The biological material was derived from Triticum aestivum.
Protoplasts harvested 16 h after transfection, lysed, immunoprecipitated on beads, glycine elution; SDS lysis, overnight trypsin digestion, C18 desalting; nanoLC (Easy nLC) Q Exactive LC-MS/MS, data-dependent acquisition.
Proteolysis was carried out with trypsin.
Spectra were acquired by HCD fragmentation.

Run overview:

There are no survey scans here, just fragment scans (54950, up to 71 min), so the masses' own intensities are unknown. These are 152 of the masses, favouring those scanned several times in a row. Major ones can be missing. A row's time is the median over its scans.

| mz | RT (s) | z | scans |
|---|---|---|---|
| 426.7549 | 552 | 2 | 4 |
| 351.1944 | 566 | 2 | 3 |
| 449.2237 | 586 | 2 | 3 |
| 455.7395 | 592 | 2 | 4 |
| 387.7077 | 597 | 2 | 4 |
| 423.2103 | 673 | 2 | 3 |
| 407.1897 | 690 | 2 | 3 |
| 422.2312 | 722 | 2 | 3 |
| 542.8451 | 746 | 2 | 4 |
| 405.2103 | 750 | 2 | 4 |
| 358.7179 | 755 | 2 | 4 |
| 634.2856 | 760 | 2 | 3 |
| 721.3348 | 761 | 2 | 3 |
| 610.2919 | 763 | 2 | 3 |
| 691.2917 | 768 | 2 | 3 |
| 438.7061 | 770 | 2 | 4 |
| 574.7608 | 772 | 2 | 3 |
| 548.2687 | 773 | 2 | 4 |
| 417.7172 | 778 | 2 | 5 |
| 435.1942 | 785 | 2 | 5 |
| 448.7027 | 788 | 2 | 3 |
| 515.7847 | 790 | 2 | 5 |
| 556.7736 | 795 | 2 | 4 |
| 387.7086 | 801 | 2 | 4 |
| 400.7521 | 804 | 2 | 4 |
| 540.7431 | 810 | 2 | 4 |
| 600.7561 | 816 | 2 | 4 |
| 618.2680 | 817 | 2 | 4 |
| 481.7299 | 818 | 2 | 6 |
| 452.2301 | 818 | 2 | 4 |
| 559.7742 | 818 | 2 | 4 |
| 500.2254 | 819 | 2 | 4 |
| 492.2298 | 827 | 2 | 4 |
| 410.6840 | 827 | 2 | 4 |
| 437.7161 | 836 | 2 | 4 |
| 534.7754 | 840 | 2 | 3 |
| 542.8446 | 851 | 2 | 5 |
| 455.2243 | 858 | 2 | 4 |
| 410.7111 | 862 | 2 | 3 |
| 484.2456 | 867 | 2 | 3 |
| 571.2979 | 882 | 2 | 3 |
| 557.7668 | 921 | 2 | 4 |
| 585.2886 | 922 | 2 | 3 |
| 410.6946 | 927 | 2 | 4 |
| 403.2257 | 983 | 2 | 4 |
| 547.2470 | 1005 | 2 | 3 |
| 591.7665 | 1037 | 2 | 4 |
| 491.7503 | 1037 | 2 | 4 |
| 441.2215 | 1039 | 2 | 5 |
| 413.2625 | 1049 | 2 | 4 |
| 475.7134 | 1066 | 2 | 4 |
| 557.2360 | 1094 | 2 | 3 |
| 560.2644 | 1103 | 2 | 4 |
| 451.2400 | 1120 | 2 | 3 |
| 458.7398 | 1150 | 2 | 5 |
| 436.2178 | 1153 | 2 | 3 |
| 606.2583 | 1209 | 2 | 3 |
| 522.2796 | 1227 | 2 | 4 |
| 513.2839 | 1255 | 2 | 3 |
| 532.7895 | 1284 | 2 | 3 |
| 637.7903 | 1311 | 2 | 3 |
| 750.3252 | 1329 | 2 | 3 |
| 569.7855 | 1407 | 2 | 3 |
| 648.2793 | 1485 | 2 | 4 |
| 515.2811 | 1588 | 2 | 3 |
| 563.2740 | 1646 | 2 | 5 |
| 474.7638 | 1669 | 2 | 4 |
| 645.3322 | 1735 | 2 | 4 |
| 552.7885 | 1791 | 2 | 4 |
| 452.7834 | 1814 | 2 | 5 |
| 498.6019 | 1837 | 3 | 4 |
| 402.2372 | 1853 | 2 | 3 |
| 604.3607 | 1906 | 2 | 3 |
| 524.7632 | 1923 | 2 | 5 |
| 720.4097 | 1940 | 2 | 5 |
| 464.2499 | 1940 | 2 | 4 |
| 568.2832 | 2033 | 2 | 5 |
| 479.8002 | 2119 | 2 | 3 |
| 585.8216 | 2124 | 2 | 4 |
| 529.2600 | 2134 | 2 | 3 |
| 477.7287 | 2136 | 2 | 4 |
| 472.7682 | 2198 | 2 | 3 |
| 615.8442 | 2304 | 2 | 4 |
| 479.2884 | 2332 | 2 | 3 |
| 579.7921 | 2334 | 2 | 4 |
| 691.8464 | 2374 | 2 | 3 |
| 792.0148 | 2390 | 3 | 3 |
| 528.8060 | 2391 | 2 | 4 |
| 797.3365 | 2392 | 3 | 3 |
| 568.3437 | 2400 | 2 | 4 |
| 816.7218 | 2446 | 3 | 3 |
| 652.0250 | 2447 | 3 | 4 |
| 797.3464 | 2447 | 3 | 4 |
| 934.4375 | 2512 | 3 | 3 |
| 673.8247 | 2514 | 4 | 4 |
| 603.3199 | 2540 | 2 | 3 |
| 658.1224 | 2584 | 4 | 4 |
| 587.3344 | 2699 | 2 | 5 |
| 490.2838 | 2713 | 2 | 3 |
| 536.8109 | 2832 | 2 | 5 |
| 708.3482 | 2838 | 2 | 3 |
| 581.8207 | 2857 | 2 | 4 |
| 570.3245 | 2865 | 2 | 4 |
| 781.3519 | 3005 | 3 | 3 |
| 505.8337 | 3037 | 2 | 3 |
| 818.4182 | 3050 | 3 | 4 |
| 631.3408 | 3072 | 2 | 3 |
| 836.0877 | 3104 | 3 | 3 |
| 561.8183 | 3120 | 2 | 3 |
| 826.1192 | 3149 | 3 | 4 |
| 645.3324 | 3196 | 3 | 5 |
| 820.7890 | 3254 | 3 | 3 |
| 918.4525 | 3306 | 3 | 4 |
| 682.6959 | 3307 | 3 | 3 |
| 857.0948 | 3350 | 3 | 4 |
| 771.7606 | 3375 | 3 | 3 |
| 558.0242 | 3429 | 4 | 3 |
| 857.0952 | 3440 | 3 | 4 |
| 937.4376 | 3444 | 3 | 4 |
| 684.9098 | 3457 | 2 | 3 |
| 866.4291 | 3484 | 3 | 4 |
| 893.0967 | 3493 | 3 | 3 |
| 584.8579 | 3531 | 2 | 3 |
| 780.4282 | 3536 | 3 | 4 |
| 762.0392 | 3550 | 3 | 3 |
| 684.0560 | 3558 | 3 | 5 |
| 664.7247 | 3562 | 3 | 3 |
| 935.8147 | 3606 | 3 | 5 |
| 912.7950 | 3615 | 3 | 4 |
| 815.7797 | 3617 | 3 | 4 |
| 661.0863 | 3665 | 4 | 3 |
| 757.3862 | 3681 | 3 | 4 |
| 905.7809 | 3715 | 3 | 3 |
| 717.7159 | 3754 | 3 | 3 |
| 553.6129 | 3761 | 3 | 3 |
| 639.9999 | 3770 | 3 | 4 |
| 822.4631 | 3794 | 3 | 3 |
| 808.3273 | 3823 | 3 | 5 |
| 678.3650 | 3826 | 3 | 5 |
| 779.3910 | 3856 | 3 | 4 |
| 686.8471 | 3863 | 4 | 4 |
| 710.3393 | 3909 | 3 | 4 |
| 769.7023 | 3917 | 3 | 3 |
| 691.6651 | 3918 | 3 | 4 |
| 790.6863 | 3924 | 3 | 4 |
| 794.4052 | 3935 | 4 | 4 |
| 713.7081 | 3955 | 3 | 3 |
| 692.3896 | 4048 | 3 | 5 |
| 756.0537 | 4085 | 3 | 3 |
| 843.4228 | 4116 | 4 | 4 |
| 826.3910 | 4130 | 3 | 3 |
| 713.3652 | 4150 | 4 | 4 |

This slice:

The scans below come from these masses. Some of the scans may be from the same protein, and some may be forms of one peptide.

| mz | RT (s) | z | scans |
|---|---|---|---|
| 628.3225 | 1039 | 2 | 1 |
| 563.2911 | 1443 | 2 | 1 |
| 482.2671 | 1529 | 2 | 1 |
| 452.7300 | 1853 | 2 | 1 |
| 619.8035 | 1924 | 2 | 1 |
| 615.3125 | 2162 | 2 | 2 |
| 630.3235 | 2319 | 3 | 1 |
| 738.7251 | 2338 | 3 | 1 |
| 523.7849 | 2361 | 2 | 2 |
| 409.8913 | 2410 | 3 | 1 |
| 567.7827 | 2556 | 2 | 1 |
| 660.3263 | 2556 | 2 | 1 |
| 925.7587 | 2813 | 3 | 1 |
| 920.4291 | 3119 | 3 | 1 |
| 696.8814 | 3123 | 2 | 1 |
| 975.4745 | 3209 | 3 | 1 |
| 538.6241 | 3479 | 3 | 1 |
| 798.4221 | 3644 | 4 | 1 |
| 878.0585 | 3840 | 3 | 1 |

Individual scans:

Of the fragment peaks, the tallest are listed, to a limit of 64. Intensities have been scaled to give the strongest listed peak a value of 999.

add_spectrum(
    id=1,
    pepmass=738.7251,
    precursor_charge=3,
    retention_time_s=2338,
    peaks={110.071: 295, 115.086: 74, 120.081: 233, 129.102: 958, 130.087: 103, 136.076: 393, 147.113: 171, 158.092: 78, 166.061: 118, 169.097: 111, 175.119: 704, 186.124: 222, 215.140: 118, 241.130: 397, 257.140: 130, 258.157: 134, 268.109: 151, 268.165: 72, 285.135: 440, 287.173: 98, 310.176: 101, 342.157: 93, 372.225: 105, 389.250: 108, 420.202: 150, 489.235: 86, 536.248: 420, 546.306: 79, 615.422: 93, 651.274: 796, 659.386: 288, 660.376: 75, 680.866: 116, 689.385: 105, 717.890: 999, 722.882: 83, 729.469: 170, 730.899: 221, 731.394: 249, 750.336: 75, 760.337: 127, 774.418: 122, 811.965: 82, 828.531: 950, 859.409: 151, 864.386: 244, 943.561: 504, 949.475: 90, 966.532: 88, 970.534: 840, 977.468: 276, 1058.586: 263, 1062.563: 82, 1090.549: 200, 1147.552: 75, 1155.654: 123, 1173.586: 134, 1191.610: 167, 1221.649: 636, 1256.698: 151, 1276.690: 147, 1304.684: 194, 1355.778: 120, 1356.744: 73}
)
Putative peptide: FHGYSPAVVTGKPVDLGGSLGR - confident
Identified fragments:
  175.119 y1
  546.306 y6
  659.386 y7
  774.418 y8
  970.534 y10
  1155.654 y12
  1256.698 y13
  1355.778 y14
  811.965 y17++
  285.135 b2
  342.157 b3
  760.337 b7
  859.409 b8
  158.092 y1-NH3
  257.140 a2
  268.165 int PAV
  287.173 int TGK
  110.071 imm H
  120.081 imm F
  136.076 imm Y

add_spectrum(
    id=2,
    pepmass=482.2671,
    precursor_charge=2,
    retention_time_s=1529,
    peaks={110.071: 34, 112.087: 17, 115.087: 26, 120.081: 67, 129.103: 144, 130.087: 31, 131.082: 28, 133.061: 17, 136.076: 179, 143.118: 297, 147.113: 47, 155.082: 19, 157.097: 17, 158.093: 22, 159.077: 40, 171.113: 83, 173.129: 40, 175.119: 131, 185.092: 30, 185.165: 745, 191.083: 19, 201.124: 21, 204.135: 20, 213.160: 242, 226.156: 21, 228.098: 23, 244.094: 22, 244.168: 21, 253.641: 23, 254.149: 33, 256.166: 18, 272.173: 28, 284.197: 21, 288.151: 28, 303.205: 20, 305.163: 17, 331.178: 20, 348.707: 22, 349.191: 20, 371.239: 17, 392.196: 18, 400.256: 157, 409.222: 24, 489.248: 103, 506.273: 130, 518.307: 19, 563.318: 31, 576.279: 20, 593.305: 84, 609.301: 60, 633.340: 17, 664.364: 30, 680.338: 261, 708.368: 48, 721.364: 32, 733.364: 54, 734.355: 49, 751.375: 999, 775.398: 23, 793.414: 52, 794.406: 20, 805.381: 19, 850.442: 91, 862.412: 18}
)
Putative peptide: LVASSPSFR - confident
Identified fragments:
  175.119 y1
  409.222 y3
  506.273 y4
  253.641 y4++
  593.305 y5
  680.338 y6
  751.375 y7
  850.442 y8
  213.160 b2
  284.197 b3
  158.093 y1-NH3
  305.163 y2-NH3
  392.196 y3-NH3
  489.248 y4-NH3
  576.279 y5-NH3
  288.151 y5-H2O++
  733.364 y7-H2O
  734.355 y7-NH3
  185.165 a2
  131.082 int AS-CO
  143.118 int VA-CO
  157.097 int SP-CO
  159.077 int AS
  171.113 int VA
  185.092 int SP
  112.087 imm R-NH3
  120.081 imm F

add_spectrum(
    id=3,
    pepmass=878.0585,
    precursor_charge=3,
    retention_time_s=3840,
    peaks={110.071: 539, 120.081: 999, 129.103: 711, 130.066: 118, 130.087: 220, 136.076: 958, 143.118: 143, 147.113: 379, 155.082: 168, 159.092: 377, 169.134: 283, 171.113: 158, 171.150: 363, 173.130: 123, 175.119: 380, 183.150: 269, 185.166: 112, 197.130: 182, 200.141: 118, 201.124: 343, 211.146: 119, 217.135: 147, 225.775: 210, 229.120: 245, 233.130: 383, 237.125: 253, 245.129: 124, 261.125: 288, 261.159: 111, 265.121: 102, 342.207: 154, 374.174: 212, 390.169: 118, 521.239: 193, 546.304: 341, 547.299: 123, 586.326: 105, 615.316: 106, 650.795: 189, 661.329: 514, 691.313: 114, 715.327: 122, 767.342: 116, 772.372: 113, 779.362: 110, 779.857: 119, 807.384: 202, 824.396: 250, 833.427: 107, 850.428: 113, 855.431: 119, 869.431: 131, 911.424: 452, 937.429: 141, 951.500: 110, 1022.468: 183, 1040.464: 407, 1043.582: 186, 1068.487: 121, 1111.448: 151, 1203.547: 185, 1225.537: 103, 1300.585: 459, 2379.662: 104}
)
Putative peptide: TYPFEFSTVEMPYESYN(+0.98)GTNVR - fairly confident
Identified fragments:
  175.119 y1
  546.304 y5
  661.329 y6
  824.396 y7
  911.424 y8
  1040.464 y9
  1203.547 y10
  1300.585 y11
  650.795 y11++
  265.121 b2
  1022.468 y9-H2O
  767.342 b6-H2O
  237.125 a2
  374.174 int PFE
  390.169 int PYE
  521.239 int PFEF
  120.081 imm F
  136.076 imm Y

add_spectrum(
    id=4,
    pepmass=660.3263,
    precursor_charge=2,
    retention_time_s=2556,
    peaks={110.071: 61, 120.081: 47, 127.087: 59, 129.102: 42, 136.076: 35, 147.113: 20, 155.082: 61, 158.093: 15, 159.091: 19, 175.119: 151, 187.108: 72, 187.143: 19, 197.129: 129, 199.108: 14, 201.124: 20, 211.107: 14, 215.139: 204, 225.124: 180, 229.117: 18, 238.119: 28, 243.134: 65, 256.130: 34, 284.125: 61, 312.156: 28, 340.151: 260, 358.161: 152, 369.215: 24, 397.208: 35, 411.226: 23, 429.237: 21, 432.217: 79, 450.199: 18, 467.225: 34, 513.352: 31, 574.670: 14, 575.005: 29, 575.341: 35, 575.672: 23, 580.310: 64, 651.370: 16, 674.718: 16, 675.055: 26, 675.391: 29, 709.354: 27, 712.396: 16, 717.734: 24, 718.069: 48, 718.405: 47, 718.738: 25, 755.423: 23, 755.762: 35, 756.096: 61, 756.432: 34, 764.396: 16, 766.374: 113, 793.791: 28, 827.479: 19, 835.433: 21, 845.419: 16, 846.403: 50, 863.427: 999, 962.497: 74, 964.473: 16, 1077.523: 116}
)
Putative peptide: ELDVPGEIYER - confident
Identified fragments:
  175.119 y1
  467.225 y3
  580.310 y4
  709.354 y5
  766.374 y6
  863.427 y7
  432.217 y7++
  962.497 y8
  1077.523 y9
  243.134 b2
  358.161 b3
  158.093 y1-NH3
  450.199 y3-NH3
  845.419 y7-H2O
  846.403 y7-NH3
  225.124 b2-H2O
  340.151 b3-H2O
  215.139 a2
  127.087 int PG-CO
  155.082 int PG
  197.129 int VP
  201.124 int LD-CO
  229.117 int LD
  284.125 int PGE
  312.156 int DVP
  397.208 int PGEI
  136.076 imm Y

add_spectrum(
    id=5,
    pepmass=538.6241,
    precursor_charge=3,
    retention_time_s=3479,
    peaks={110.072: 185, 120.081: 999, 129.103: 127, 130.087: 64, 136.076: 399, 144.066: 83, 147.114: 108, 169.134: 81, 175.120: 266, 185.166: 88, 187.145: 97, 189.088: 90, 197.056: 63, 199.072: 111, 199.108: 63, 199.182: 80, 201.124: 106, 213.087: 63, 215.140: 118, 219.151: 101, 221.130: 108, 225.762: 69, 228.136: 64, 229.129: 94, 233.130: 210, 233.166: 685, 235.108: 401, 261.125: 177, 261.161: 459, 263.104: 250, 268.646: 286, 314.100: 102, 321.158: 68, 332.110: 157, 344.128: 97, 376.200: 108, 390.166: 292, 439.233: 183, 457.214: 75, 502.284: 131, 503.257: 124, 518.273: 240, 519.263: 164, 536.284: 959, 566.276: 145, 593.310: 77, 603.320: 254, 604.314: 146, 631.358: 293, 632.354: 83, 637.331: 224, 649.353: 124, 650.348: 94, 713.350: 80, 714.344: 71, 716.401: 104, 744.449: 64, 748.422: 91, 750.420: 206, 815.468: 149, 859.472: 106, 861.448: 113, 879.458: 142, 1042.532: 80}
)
Putative peptide: LFLTPYELTPTYR - confident
Identified fragments:
  175.120 y1
  439.233 y3
  536.284 y4
  268.646 y4++
  637.331 y5
  750.420 y6
  879.458 y7
  1042.532 y8
  261.161 b2
  321.158 y2-NH3
  518.273 y4-H2O
  519.263 y4-NH3
  861.448 y7-H2O
  233.166 a2
  187.145 int LT-CO
  199.108 int TP
  215.140 int LT
  233.130 int PY-CO
  261.125 int PY
  390.166 int PYE
  120.081 imm F
  136.076 imm Y

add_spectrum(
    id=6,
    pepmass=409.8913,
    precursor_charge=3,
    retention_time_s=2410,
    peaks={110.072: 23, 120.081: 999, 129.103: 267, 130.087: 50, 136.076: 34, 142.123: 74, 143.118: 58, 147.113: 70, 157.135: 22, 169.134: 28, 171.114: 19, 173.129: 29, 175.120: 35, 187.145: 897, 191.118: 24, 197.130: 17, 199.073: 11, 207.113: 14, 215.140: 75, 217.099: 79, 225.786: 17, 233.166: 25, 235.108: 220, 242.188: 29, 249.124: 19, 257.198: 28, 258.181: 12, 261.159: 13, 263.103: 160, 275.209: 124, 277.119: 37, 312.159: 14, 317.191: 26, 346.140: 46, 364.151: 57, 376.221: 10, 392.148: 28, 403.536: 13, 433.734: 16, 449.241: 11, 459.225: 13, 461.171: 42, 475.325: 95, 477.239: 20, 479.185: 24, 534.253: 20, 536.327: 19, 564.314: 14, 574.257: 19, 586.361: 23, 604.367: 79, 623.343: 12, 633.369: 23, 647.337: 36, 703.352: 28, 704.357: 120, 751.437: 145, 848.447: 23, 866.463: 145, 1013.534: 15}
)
Putative peptide: TIFDFESIKK - confident
Identified fragments:
  147.113 y1
  275.209 y2
  475.325 y4
  604.367 y5
  751.437 y6
  376.221 y6++
  866.463 y7
  433.734 y7++
  1013.534 y8
  215.140 b2
  477.239 b4
  129.103 y1-H2O
  130.087 y1-NH3
  257.198 y2-H2O
  258.181 y2-NH3
  586.361 y5-H2O
  848.447 y7-H2O
  197.130 b2-H2O
  459.225 b4-H2O
  187.145 a2
  449.241 a4
  233.166 int IF-CO
  235.108 int FD-CO
  242.188 int IK
  249.124 int FE-CO
  261.159 int IF
  263.103 int FD
  277.119 int FE
  346.140 int FES-H2O
  364.151 int FES
  392.148 int DFE
  120.081 imm F

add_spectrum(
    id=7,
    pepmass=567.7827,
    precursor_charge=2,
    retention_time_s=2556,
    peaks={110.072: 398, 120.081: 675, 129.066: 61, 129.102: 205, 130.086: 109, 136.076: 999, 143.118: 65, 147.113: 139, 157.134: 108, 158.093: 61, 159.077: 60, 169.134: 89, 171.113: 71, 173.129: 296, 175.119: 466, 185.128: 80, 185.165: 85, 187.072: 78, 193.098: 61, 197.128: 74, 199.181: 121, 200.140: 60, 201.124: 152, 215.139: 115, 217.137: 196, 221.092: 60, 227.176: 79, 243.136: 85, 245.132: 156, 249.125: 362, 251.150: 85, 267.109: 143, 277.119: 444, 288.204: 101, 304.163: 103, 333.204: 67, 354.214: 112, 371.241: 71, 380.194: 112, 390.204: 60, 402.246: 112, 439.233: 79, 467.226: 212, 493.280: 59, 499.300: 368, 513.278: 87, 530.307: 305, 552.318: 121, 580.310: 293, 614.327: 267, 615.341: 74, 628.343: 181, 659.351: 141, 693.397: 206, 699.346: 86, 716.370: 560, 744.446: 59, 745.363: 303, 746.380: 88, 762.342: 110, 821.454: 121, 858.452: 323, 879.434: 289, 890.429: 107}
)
Putative peptide: FELMDGAPVR - confident
Identified fragments:
  175.119 y1
  371.241 y3
  499.300 y5
  614.327 y6
  745.363 y7
  858.452 y8
  277.119 b2
  390.204 b3
  158.093 y1-NH3
  354.214 y3-NH3
  249.125 a2
  120.081 imm F

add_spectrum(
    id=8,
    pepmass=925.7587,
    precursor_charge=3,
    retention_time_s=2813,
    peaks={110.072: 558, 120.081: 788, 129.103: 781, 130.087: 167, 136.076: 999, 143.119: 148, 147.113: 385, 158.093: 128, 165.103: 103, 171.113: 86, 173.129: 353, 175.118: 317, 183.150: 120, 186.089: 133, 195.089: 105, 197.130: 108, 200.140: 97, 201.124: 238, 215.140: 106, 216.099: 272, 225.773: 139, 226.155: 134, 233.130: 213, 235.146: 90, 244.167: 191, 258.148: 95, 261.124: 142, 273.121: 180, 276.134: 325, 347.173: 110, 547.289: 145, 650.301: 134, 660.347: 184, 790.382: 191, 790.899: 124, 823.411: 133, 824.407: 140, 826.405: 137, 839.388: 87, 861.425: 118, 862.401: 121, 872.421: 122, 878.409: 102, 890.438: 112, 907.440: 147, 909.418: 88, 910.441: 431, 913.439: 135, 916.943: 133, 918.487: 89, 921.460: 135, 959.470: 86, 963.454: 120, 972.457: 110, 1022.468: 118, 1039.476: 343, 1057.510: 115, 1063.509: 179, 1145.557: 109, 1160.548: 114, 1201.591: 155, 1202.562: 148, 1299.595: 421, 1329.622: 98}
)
Putative peptide: KTYPFEFSTVEM(+15.99)PYESYNGTNVR - fairly confident
Identified fragments:
  175.118 y1
  660.347 y6
  823.411 y7
  910.441 y8
  1039.476 y9
  1202.562 y10
  1299.595 y11
  650.301 y11++
  913.439 b7
  1329.622 b11
  158.093 y1-NH3
  1022.468 y9-NH3
  273.121 int NGT
  120.081 imm F
  136.076 imm Y
  824.407 y7 isotope

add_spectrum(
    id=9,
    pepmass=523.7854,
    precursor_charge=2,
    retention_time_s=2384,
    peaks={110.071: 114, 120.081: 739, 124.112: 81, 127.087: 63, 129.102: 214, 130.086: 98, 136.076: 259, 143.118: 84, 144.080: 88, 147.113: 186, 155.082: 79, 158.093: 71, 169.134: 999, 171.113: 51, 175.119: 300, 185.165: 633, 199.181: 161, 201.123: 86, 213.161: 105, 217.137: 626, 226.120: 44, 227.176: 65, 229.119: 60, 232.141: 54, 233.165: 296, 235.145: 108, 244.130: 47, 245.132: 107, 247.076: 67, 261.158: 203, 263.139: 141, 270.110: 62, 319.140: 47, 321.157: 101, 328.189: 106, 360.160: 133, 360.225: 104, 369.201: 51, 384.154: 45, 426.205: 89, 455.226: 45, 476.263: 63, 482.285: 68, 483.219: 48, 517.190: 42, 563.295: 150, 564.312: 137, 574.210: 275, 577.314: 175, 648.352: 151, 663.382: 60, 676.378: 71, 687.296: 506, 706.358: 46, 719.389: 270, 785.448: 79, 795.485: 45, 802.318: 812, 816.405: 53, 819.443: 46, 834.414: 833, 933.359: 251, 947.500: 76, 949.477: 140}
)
Putative peptide: VIDAATMLGR - confident
Identified fragments:
  175.119 y1
  232.141 y2
  476.263 y4
  577.314 y5
  648.352 y6
  719.389 y7
  834.414 y8
  947.500 y9
  213.161 b2
  328.189 b3
  158.093 y1-NH3
  816.405 y8-H2O
  185.165 a2
  226.120 int AAT-H2O
  244.130 int AAT
Another precursor seems to contribute: RPPPDLPSLLLHGR (3+), giving y3 369.201, y4 482.285, b5 563.295, b6 676.378, y7 795.485

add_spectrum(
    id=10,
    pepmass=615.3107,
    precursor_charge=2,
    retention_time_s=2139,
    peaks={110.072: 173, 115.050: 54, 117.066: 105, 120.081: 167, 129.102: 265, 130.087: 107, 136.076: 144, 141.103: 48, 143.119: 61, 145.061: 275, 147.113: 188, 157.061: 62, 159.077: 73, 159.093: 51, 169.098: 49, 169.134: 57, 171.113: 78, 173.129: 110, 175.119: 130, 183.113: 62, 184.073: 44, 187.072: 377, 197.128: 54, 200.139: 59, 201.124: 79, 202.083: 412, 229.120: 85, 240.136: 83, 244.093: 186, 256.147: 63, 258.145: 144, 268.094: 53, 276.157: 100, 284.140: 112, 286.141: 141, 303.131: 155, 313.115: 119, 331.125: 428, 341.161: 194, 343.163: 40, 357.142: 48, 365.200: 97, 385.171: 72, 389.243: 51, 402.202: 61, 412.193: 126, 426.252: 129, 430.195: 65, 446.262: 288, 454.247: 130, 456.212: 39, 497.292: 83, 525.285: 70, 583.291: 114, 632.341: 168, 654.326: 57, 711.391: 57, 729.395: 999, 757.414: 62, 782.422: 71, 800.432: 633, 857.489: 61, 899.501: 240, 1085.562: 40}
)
Putative peptide: SGGEVAPWGIEK - confident
Identified fragments:
  147.113 y1
  276.157 y2
  389.243 y3
  446.262 y4
  632.341 y5
  729.395 y6
  365.200 y6++
  800.432 y7
  899.501 y8
  1085.562 y10
  145.061 b2
  202.083 b3
  331.125 b4
  430.195 b5
  129.102 y1-H2O
  130.087 y1-NH3
  258.145 y2-H2O
  711.391 y6-H2O
  782.422 y7-H2O
  184.073 b3-H2O
  313.115 b4-H2O
  117.066 a2
  303.131 a4
  402.202 a5
  115.050 int GG
  141.103 int AP-CO
  143.119 int VA-CO
  159.077 int GE-CO
  169.098 int AP
  171.113 int VA
  187.072 int GE
  201.124 int EV-CO
  229.120 int EV
  244.093 int GGE
  256.147 int PW-CO
  284.140 int PW
  286.141 int GEV
  341.161 int PWG
  343.163 int GGEV
  454.247 int VAPW
  583.291 int PWGIE
  159.093 imm W

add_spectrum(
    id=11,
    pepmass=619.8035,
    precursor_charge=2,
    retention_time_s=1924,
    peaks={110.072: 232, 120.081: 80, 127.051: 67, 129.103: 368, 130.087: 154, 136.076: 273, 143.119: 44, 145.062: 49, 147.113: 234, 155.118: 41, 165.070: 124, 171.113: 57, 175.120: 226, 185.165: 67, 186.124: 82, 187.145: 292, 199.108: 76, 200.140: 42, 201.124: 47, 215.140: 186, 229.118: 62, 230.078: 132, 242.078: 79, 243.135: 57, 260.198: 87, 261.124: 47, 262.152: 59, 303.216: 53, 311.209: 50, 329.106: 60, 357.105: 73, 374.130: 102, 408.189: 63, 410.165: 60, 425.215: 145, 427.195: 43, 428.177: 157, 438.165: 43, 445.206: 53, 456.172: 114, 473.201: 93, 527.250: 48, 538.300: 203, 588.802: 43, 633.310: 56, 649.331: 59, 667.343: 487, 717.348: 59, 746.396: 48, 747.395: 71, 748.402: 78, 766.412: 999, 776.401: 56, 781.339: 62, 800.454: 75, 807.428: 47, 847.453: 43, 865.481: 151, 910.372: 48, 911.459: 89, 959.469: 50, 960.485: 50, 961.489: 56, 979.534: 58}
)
Putative peptide: GSDNVVEIYSR - leaning / GSDNVVELYSR - doubtful
Identified fragments under the best match:
  175.120 y1
  262.152 y2
  425.215 y3
  538.300 y4
  667.343 y5
  766.412 y6
  865.481 y7
  145.062 b2
  374.130 b4
  473.201 b5
  408.189 y3-NH3
  649.331 y5-H2O
  748.402 y6-H2O
  127.051 b2-H2O
  242.078 b3-H2O
  357.105 b4-NH3
  456.172 b5-NH3
  445.206 a5
  201.124 int VE-CO
  215.140 int EI-CO
  229.118 int VE
  230.078 int DN
  243.135 int EI
  136.076 imm Y

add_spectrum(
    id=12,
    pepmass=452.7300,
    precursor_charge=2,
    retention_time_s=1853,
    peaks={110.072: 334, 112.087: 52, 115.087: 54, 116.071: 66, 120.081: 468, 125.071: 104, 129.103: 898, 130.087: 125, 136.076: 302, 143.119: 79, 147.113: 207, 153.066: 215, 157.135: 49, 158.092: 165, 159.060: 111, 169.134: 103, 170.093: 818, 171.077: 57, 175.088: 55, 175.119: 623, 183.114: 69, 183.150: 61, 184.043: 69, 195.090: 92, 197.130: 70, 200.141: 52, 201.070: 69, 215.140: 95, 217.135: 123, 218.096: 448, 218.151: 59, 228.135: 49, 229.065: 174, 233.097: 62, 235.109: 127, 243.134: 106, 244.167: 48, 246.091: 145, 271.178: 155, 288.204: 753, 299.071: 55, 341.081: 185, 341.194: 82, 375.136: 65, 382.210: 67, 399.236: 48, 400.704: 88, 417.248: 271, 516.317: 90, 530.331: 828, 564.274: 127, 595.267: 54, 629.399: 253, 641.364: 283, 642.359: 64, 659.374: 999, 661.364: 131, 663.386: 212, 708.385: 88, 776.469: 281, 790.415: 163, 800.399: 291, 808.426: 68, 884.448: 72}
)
Putative peptide: NMELEIR - fairly confident
Identified fragments:
  175.119 y1
  288.204 y2
  417.248 y3
  530.331 y4
  659.374 y5
  790.415 y6
  246.091 b2
  375.136 b3
  158.092 y1-NH3
  271.178 y2-NH3
  399.236 y3-H2O
  641.364 y5-H2O
  229.065 b2-NH3
  218.096 a2
  215.140 int EL-CO
  243.134 int EL
  112.087 imm R-NH3

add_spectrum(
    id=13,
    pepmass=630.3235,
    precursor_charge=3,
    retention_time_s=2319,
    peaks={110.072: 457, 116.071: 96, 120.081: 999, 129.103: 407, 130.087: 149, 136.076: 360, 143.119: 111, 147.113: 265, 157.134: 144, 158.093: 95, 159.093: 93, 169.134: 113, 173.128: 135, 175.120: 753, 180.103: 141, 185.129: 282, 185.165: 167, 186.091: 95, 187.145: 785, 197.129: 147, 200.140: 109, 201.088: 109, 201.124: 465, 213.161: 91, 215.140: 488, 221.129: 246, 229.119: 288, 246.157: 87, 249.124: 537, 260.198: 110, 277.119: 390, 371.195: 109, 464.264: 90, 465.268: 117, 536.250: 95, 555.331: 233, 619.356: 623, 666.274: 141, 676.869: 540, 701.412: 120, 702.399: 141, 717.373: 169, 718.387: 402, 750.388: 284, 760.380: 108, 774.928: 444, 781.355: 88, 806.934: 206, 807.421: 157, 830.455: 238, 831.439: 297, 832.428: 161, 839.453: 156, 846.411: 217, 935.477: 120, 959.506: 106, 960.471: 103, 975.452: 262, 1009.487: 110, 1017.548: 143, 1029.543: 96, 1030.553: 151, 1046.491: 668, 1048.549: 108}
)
Putative peptide: FELM(+15.99)DGAPVRGESIPVR - fairly confident
Identified fragments:
  175.120 y1
  555.331 y10++
  619.356 y12++
  676.869 y13++
  750.388 y14++
  806.934 y15++
  277.119 b2
  158.093 y1-NH3
  718.387 y14-CH4SO++
  774.928 y15-CH4SO++
  249.124 a2
  120.081 imm F

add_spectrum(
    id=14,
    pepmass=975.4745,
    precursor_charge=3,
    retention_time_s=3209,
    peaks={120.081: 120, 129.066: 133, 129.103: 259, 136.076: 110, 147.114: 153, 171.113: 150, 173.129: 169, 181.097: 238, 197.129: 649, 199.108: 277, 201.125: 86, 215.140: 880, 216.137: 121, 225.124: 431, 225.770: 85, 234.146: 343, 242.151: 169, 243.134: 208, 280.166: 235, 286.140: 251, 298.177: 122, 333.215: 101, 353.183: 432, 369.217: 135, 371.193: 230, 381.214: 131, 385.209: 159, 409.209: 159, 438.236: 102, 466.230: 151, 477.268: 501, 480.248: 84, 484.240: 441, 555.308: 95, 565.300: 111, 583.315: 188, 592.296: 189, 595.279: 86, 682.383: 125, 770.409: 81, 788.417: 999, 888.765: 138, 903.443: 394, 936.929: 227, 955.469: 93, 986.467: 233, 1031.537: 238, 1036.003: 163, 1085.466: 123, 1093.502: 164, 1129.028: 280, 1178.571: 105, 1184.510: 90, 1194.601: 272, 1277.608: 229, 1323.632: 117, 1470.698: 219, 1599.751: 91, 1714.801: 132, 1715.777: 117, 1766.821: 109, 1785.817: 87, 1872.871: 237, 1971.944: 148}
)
Putative peptide: EIQPTVADVVSADEFEYKDPVDGSVSK - confident
Identified fragments:
  147.114 y1
  234.146 y2
  333.215 y3
  477.268 y5
  592.296 y6
  788.417 y8
  903.443 y9
  1031.537 y10
  1194.601 y11
  1323.632 y12
  1470.698 y13
  1599.751 y14
  1714.801 y15
  1785.817 y16
  1872.871 y17
  936.929 y17++
  1971.944 y18
  986.467 y18++
  1036.003 y19++
  1093.502 y20++
  1129.028 y21++
  1178.571 y22++
  1277.608 y24++
  243.134 b2
  371.193 b3
  129.103 y1-H2O
  216.137 y2-H2O
  770.409 y8-H2O
  225.124 b2-H2O
  353.183 b3-H2O
  215.140 a2
  171.113 int VA
  173.129 int TV-CO
  181.097 int PT-H2O
  197.129 int PV
  199.108 int PT
  201.125 int TV
  242.151 int IQ
  280.166 int PTV-H2O
  286.140 int VAD
  298.177 int PTV
  369.217 int PTVA
  385.209 int VADV
  484.240 int PTVAD
  120.081 imm F
  136.076 imm Y

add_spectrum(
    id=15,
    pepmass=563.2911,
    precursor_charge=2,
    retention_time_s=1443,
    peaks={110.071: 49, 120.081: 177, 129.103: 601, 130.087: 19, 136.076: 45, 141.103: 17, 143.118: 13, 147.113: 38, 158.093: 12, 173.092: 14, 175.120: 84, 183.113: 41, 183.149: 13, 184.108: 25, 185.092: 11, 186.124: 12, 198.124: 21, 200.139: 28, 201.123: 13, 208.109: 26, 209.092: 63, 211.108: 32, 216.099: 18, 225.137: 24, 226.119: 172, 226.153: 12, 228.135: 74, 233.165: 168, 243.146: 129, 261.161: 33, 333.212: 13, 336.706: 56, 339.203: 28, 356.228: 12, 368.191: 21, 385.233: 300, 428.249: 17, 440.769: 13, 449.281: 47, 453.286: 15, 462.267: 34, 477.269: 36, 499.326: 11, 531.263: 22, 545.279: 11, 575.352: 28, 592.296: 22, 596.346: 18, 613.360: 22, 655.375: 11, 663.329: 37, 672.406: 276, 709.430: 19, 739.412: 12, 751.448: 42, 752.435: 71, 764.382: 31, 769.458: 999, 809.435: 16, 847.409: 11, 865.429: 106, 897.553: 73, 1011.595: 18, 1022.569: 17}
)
Putative peptide: FITTADGSSVK - confident
Identified fragments:
  147.113 y1
  333.212 y3
  477.269 y5
  592.296 y6
  663.329 y7
  764.382 y8
  865.429 y9
  261.161 b2
  129.103 y1-H2O
  130.087 y1-NH3
  233.165 a2
  120.081 imm F
Another precursor seems to contribute: INKPPLSLSR (2+), giving y1 175.120, b2 228.135, b3 356.228, b4 453.286, y4 462.267, y5 575.352, y6 672.406, y7 769.458, y8 897.553, y9 1011.595

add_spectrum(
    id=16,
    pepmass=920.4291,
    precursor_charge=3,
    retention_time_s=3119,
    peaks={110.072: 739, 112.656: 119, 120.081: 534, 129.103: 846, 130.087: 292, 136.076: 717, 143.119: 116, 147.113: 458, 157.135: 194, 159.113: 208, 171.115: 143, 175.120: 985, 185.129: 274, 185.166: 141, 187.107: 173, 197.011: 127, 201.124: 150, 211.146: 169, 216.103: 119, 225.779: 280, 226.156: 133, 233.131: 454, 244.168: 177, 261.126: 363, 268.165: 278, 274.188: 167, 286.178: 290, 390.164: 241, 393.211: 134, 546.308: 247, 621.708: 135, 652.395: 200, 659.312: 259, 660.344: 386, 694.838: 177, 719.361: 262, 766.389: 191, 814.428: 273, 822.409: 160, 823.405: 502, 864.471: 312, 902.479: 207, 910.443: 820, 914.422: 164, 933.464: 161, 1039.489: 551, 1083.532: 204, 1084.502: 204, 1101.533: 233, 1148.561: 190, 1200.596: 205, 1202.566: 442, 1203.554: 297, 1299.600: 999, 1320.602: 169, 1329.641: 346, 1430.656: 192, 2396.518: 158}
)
Relative to scan 8, the neutral mass is about 15.99 Da lighter. The peaks in common include that scan's b11, y1, y6, y7, y8, y9, y10 and y11.
Putative peptide: KTYPFEFSTVEMPYESYNGTNVR - confident
Identified fragments:
  175.120 y1
  274.188 y2
  546.308 y5
  660.344 y6
  823.405 y7
  910.443 y8
  1039.489 y9
  1202.566 y10
  1299.600 y11
  1430.656 y12
  393.211 b3
  766.389 b6
  1101.533 b9
  1200.596 b10
  1329.641 b11
  1083.532 b9-H2O
  1084.502 b9-NH3
  914.422 precursor-H2O+++
  201.124 int TV
  233.131 int YP-CO
  261.126 int YP
  390.164 int PYE
  120.081 imm F
  136.076 imm Y

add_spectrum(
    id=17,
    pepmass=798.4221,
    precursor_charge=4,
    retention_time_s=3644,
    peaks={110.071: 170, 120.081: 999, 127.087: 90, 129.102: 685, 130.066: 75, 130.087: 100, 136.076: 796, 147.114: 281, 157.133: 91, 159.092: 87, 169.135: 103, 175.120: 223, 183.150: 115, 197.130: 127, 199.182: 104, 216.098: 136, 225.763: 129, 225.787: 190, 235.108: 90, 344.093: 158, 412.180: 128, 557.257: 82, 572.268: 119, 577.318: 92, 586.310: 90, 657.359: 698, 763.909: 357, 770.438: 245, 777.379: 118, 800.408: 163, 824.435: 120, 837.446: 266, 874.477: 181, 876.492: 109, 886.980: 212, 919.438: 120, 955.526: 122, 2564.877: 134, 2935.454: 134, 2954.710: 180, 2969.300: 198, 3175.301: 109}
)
Putative peptide: KVTVFQQPHYLANFVQSTFNALPADQVK - fairly confident
Identified fragments:
  147.114 y1
  657.359 y6
  770.438 y7
  955.526 y9
  763.909 b13++
  837.446 b14++
  886.980 b15++
  129.102 y1-H2O
  130.087 y1-NH3
  824.435 y15-NH3++
  216.098 int QS
  110.071 imm H
  120.081 imm F
  136.076 imm Y

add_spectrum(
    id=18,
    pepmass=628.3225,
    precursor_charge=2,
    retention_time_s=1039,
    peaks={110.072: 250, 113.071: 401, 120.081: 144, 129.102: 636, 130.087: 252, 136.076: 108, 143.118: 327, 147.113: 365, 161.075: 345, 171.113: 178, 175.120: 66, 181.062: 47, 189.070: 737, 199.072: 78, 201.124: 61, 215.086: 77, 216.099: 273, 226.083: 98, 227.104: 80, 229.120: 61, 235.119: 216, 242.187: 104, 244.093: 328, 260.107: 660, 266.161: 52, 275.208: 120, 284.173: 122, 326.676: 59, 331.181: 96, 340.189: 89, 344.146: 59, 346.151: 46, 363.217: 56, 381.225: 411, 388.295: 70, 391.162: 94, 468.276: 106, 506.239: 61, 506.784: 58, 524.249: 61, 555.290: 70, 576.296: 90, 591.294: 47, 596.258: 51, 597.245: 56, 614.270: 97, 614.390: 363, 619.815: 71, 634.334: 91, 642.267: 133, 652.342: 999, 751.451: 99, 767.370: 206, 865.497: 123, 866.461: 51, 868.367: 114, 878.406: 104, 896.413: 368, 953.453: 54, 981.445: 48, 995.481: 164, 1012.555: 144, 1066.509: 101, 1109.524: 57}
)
Putative peptide: NEFNHPELKK - confident
Identified fragments:
  147.113 y1
  275.208 y2
  388.295 y3
  614.390 y5
  751.451 y6
  865.497 y7
  1012.555 y8
  506.784 y8++
  244.093 b2
  391.162 b3
  642.267 b5
  868.367 b7
  981.445 b8
  129.102 y1-H2O
  130.087 y1-NH3
  226.083 b2-H2O
  216.099 a2
  614.270 a5
  953.453 a8
  619.815 precursor-NH3++
  340.189 int PEL
  110.072 imm H
  120.081 imm F
Another precursor seems to contribute: GMAVEDPSSPHK (2+), giving b2 189.070, b3 260.107, y2 284.173, y3 381.225, y5 555.290, y6 652.342, y7 767.370, y8 896.413, y9 995.481

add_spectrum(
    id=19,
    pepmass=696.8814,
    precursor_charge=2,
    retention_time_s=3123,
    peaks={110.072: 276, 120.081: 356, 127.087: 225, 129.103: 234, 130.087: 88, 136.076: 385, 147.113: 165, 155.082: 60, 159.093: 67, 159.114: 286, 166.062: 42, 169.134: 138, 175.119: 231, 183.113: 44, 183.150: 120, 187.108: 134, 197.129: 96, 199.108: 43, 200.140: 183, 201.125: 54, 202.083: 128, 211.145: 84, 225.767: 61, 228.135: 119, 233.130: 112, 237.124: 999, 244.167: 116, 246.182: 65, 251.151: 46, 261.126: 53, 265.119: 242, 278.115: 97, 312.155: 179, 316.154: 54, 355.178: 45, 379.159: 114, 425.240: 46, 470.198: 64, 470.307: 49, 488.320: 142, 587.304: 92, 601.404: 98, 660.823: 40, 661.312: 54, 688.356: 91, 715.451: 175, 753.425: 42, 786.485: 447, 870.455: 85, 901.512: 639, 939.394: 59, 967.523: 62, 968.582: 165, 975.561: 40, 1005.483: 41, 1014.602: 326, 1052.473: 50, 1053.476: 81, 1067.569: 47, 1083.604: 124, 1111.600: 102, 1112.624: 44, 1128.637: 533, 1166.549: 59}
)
Putative peptide: TYNLDANLSLLR - fairly confident
Identified fragments:
  175.119 y1
  488.320 y4
  601.404 y5
  715.451 y6
  786.485 y7
  901.512 y8
  1014.602 y9
  1128.637 y10
  265.119 b2
  379.159 b3
  470.307 y4-H2O
  237.124 a2
  183.113 int LS-H2O
  200.140 int NL-CO
  201.125 int LS
  228.135 int NL
  278.115 int YN
  136.076 imm Y

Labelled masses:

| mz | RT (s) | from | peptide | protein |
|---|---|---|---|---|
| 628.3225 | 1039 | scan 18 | NEFNHPELKK | Eukaryotic translation initiation factor 3 subunit K (W5DXL5) |
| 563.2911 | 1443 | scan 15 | FITTADGSSVK | Serine-threonine kinase receptor-associated protein (A0A9R1N6M5) |
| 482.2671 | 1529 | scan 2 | LVASSPSFR | Ataxin-2 C-terminal domain-containing protein (A0A9R1JPC8) |
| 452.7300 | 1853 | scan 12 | NMELEIR | Uncharacterized protein (W5ET99) |
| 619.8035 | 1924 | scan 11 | GSDNVVEIYSR (I or L uncertain) | Homoserine dehydrogenase (A0A3B6LI13) |
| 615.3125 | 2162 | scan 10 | SGGEVAPWGIEK | Ataxin-2 C-terminal domain-containing protein (A0A9R1JPC8) |
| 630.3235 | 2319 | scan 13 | FELM(+15.99)DGAPVRGESIPVR | Uncharacterized protein (W5ET99) |
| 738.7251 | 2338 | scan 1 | FHGYSPAVVTGKPVDLGGSLGR | - |
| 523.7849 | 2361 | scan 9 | VIDAATMLGR | Homoserine dehydrogenase (A0A3B6LI13) |
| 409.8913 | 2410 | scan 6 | TIFDFESIKK | phosphoglucomutase (alpha-D-glucose-1,6-bisphosphate-dependent) (A0A9R1GHJ9) |
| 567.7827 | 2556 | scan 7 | FELMDGAPVR | Uncharacterized protein (W5ET99) |
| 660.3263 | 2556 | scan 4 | ELDVPGEIYER | Uncharacterized protein (W5ET99) |
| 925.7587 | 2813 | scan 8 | KTYPFEFSTVEM(+15.99)PYESYNGTNVR | Uncharacterized protein (W5ET99) |
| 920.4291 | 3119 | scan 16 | KTYPFEFSTVEMPYESYNGTNVR | Uncharacterized protein (W5ET99) |
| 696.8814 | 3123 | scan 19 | TYNLDANLSLLR | Eukaryotic translation initiation factor 3 subunit K (W5DXL5) |
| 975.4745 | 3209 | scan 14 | EIQPTVADVVSADEFEYKDPVDGSVSK | phosphoglucomutase (alpha-D-glucose-1,6-bisphosphate-dependent) (A0A9R1GHJ9) |
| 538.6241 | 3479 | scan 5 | LFLTPYELTPTYR | Uncharacterized protein (W5ET99) |
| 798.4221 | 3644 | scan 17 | KVTVFQQPHYLANFVQSTFNALPADQVK | phosphoglucomutase (alpha-D-glucose-1,6-bisphosphate-dependent) (A0A9R1GHJ9) |
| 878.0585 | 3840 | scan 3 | TYPFEFSTVEMPYESYN(+0.98)GTNVR | Uncharacterized protein (W5ET99) |

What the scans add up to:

- Scans 2 and 10: 2 peptides of Ataxin-2 C-terminal domain-containing protein (CFC21_037056, A0A9R1JPC8). These scans cover residues 48-56 and 102-113 of its 151 residues.
- Scans 3, 4, 5, 7, 8, 12, 13 and 16: 7 peptides of Uncharacterized protein (LOC123086144, W5ET99). These scans cover residues 93-126, 206-212 and 233-262 of its 304 residues.
- Scans 6, 14 and 17: 3 peptides of phosphoglucomutase (alpha-D-glucose-1,6-bisphosphate-dependent) (CFC21_056434, A0A9R1GHJ9). These scans cover residues 93-120, 273-282 and 546-572 of its 648 residues.
- Scans 9 and 11: 2 peptides of Homoserine dehydrogenase (A0A3B6LI13). These scans cover residues 97-106 and 331-341 of its 379 residues.
- Scans 18 and 19: 2 peptides of Eukaryotic translation initiation factor 3 subunit K (LOC123093408, W5DXL5). These scans cover residues 41-52 and 198-207 of its 226 residues.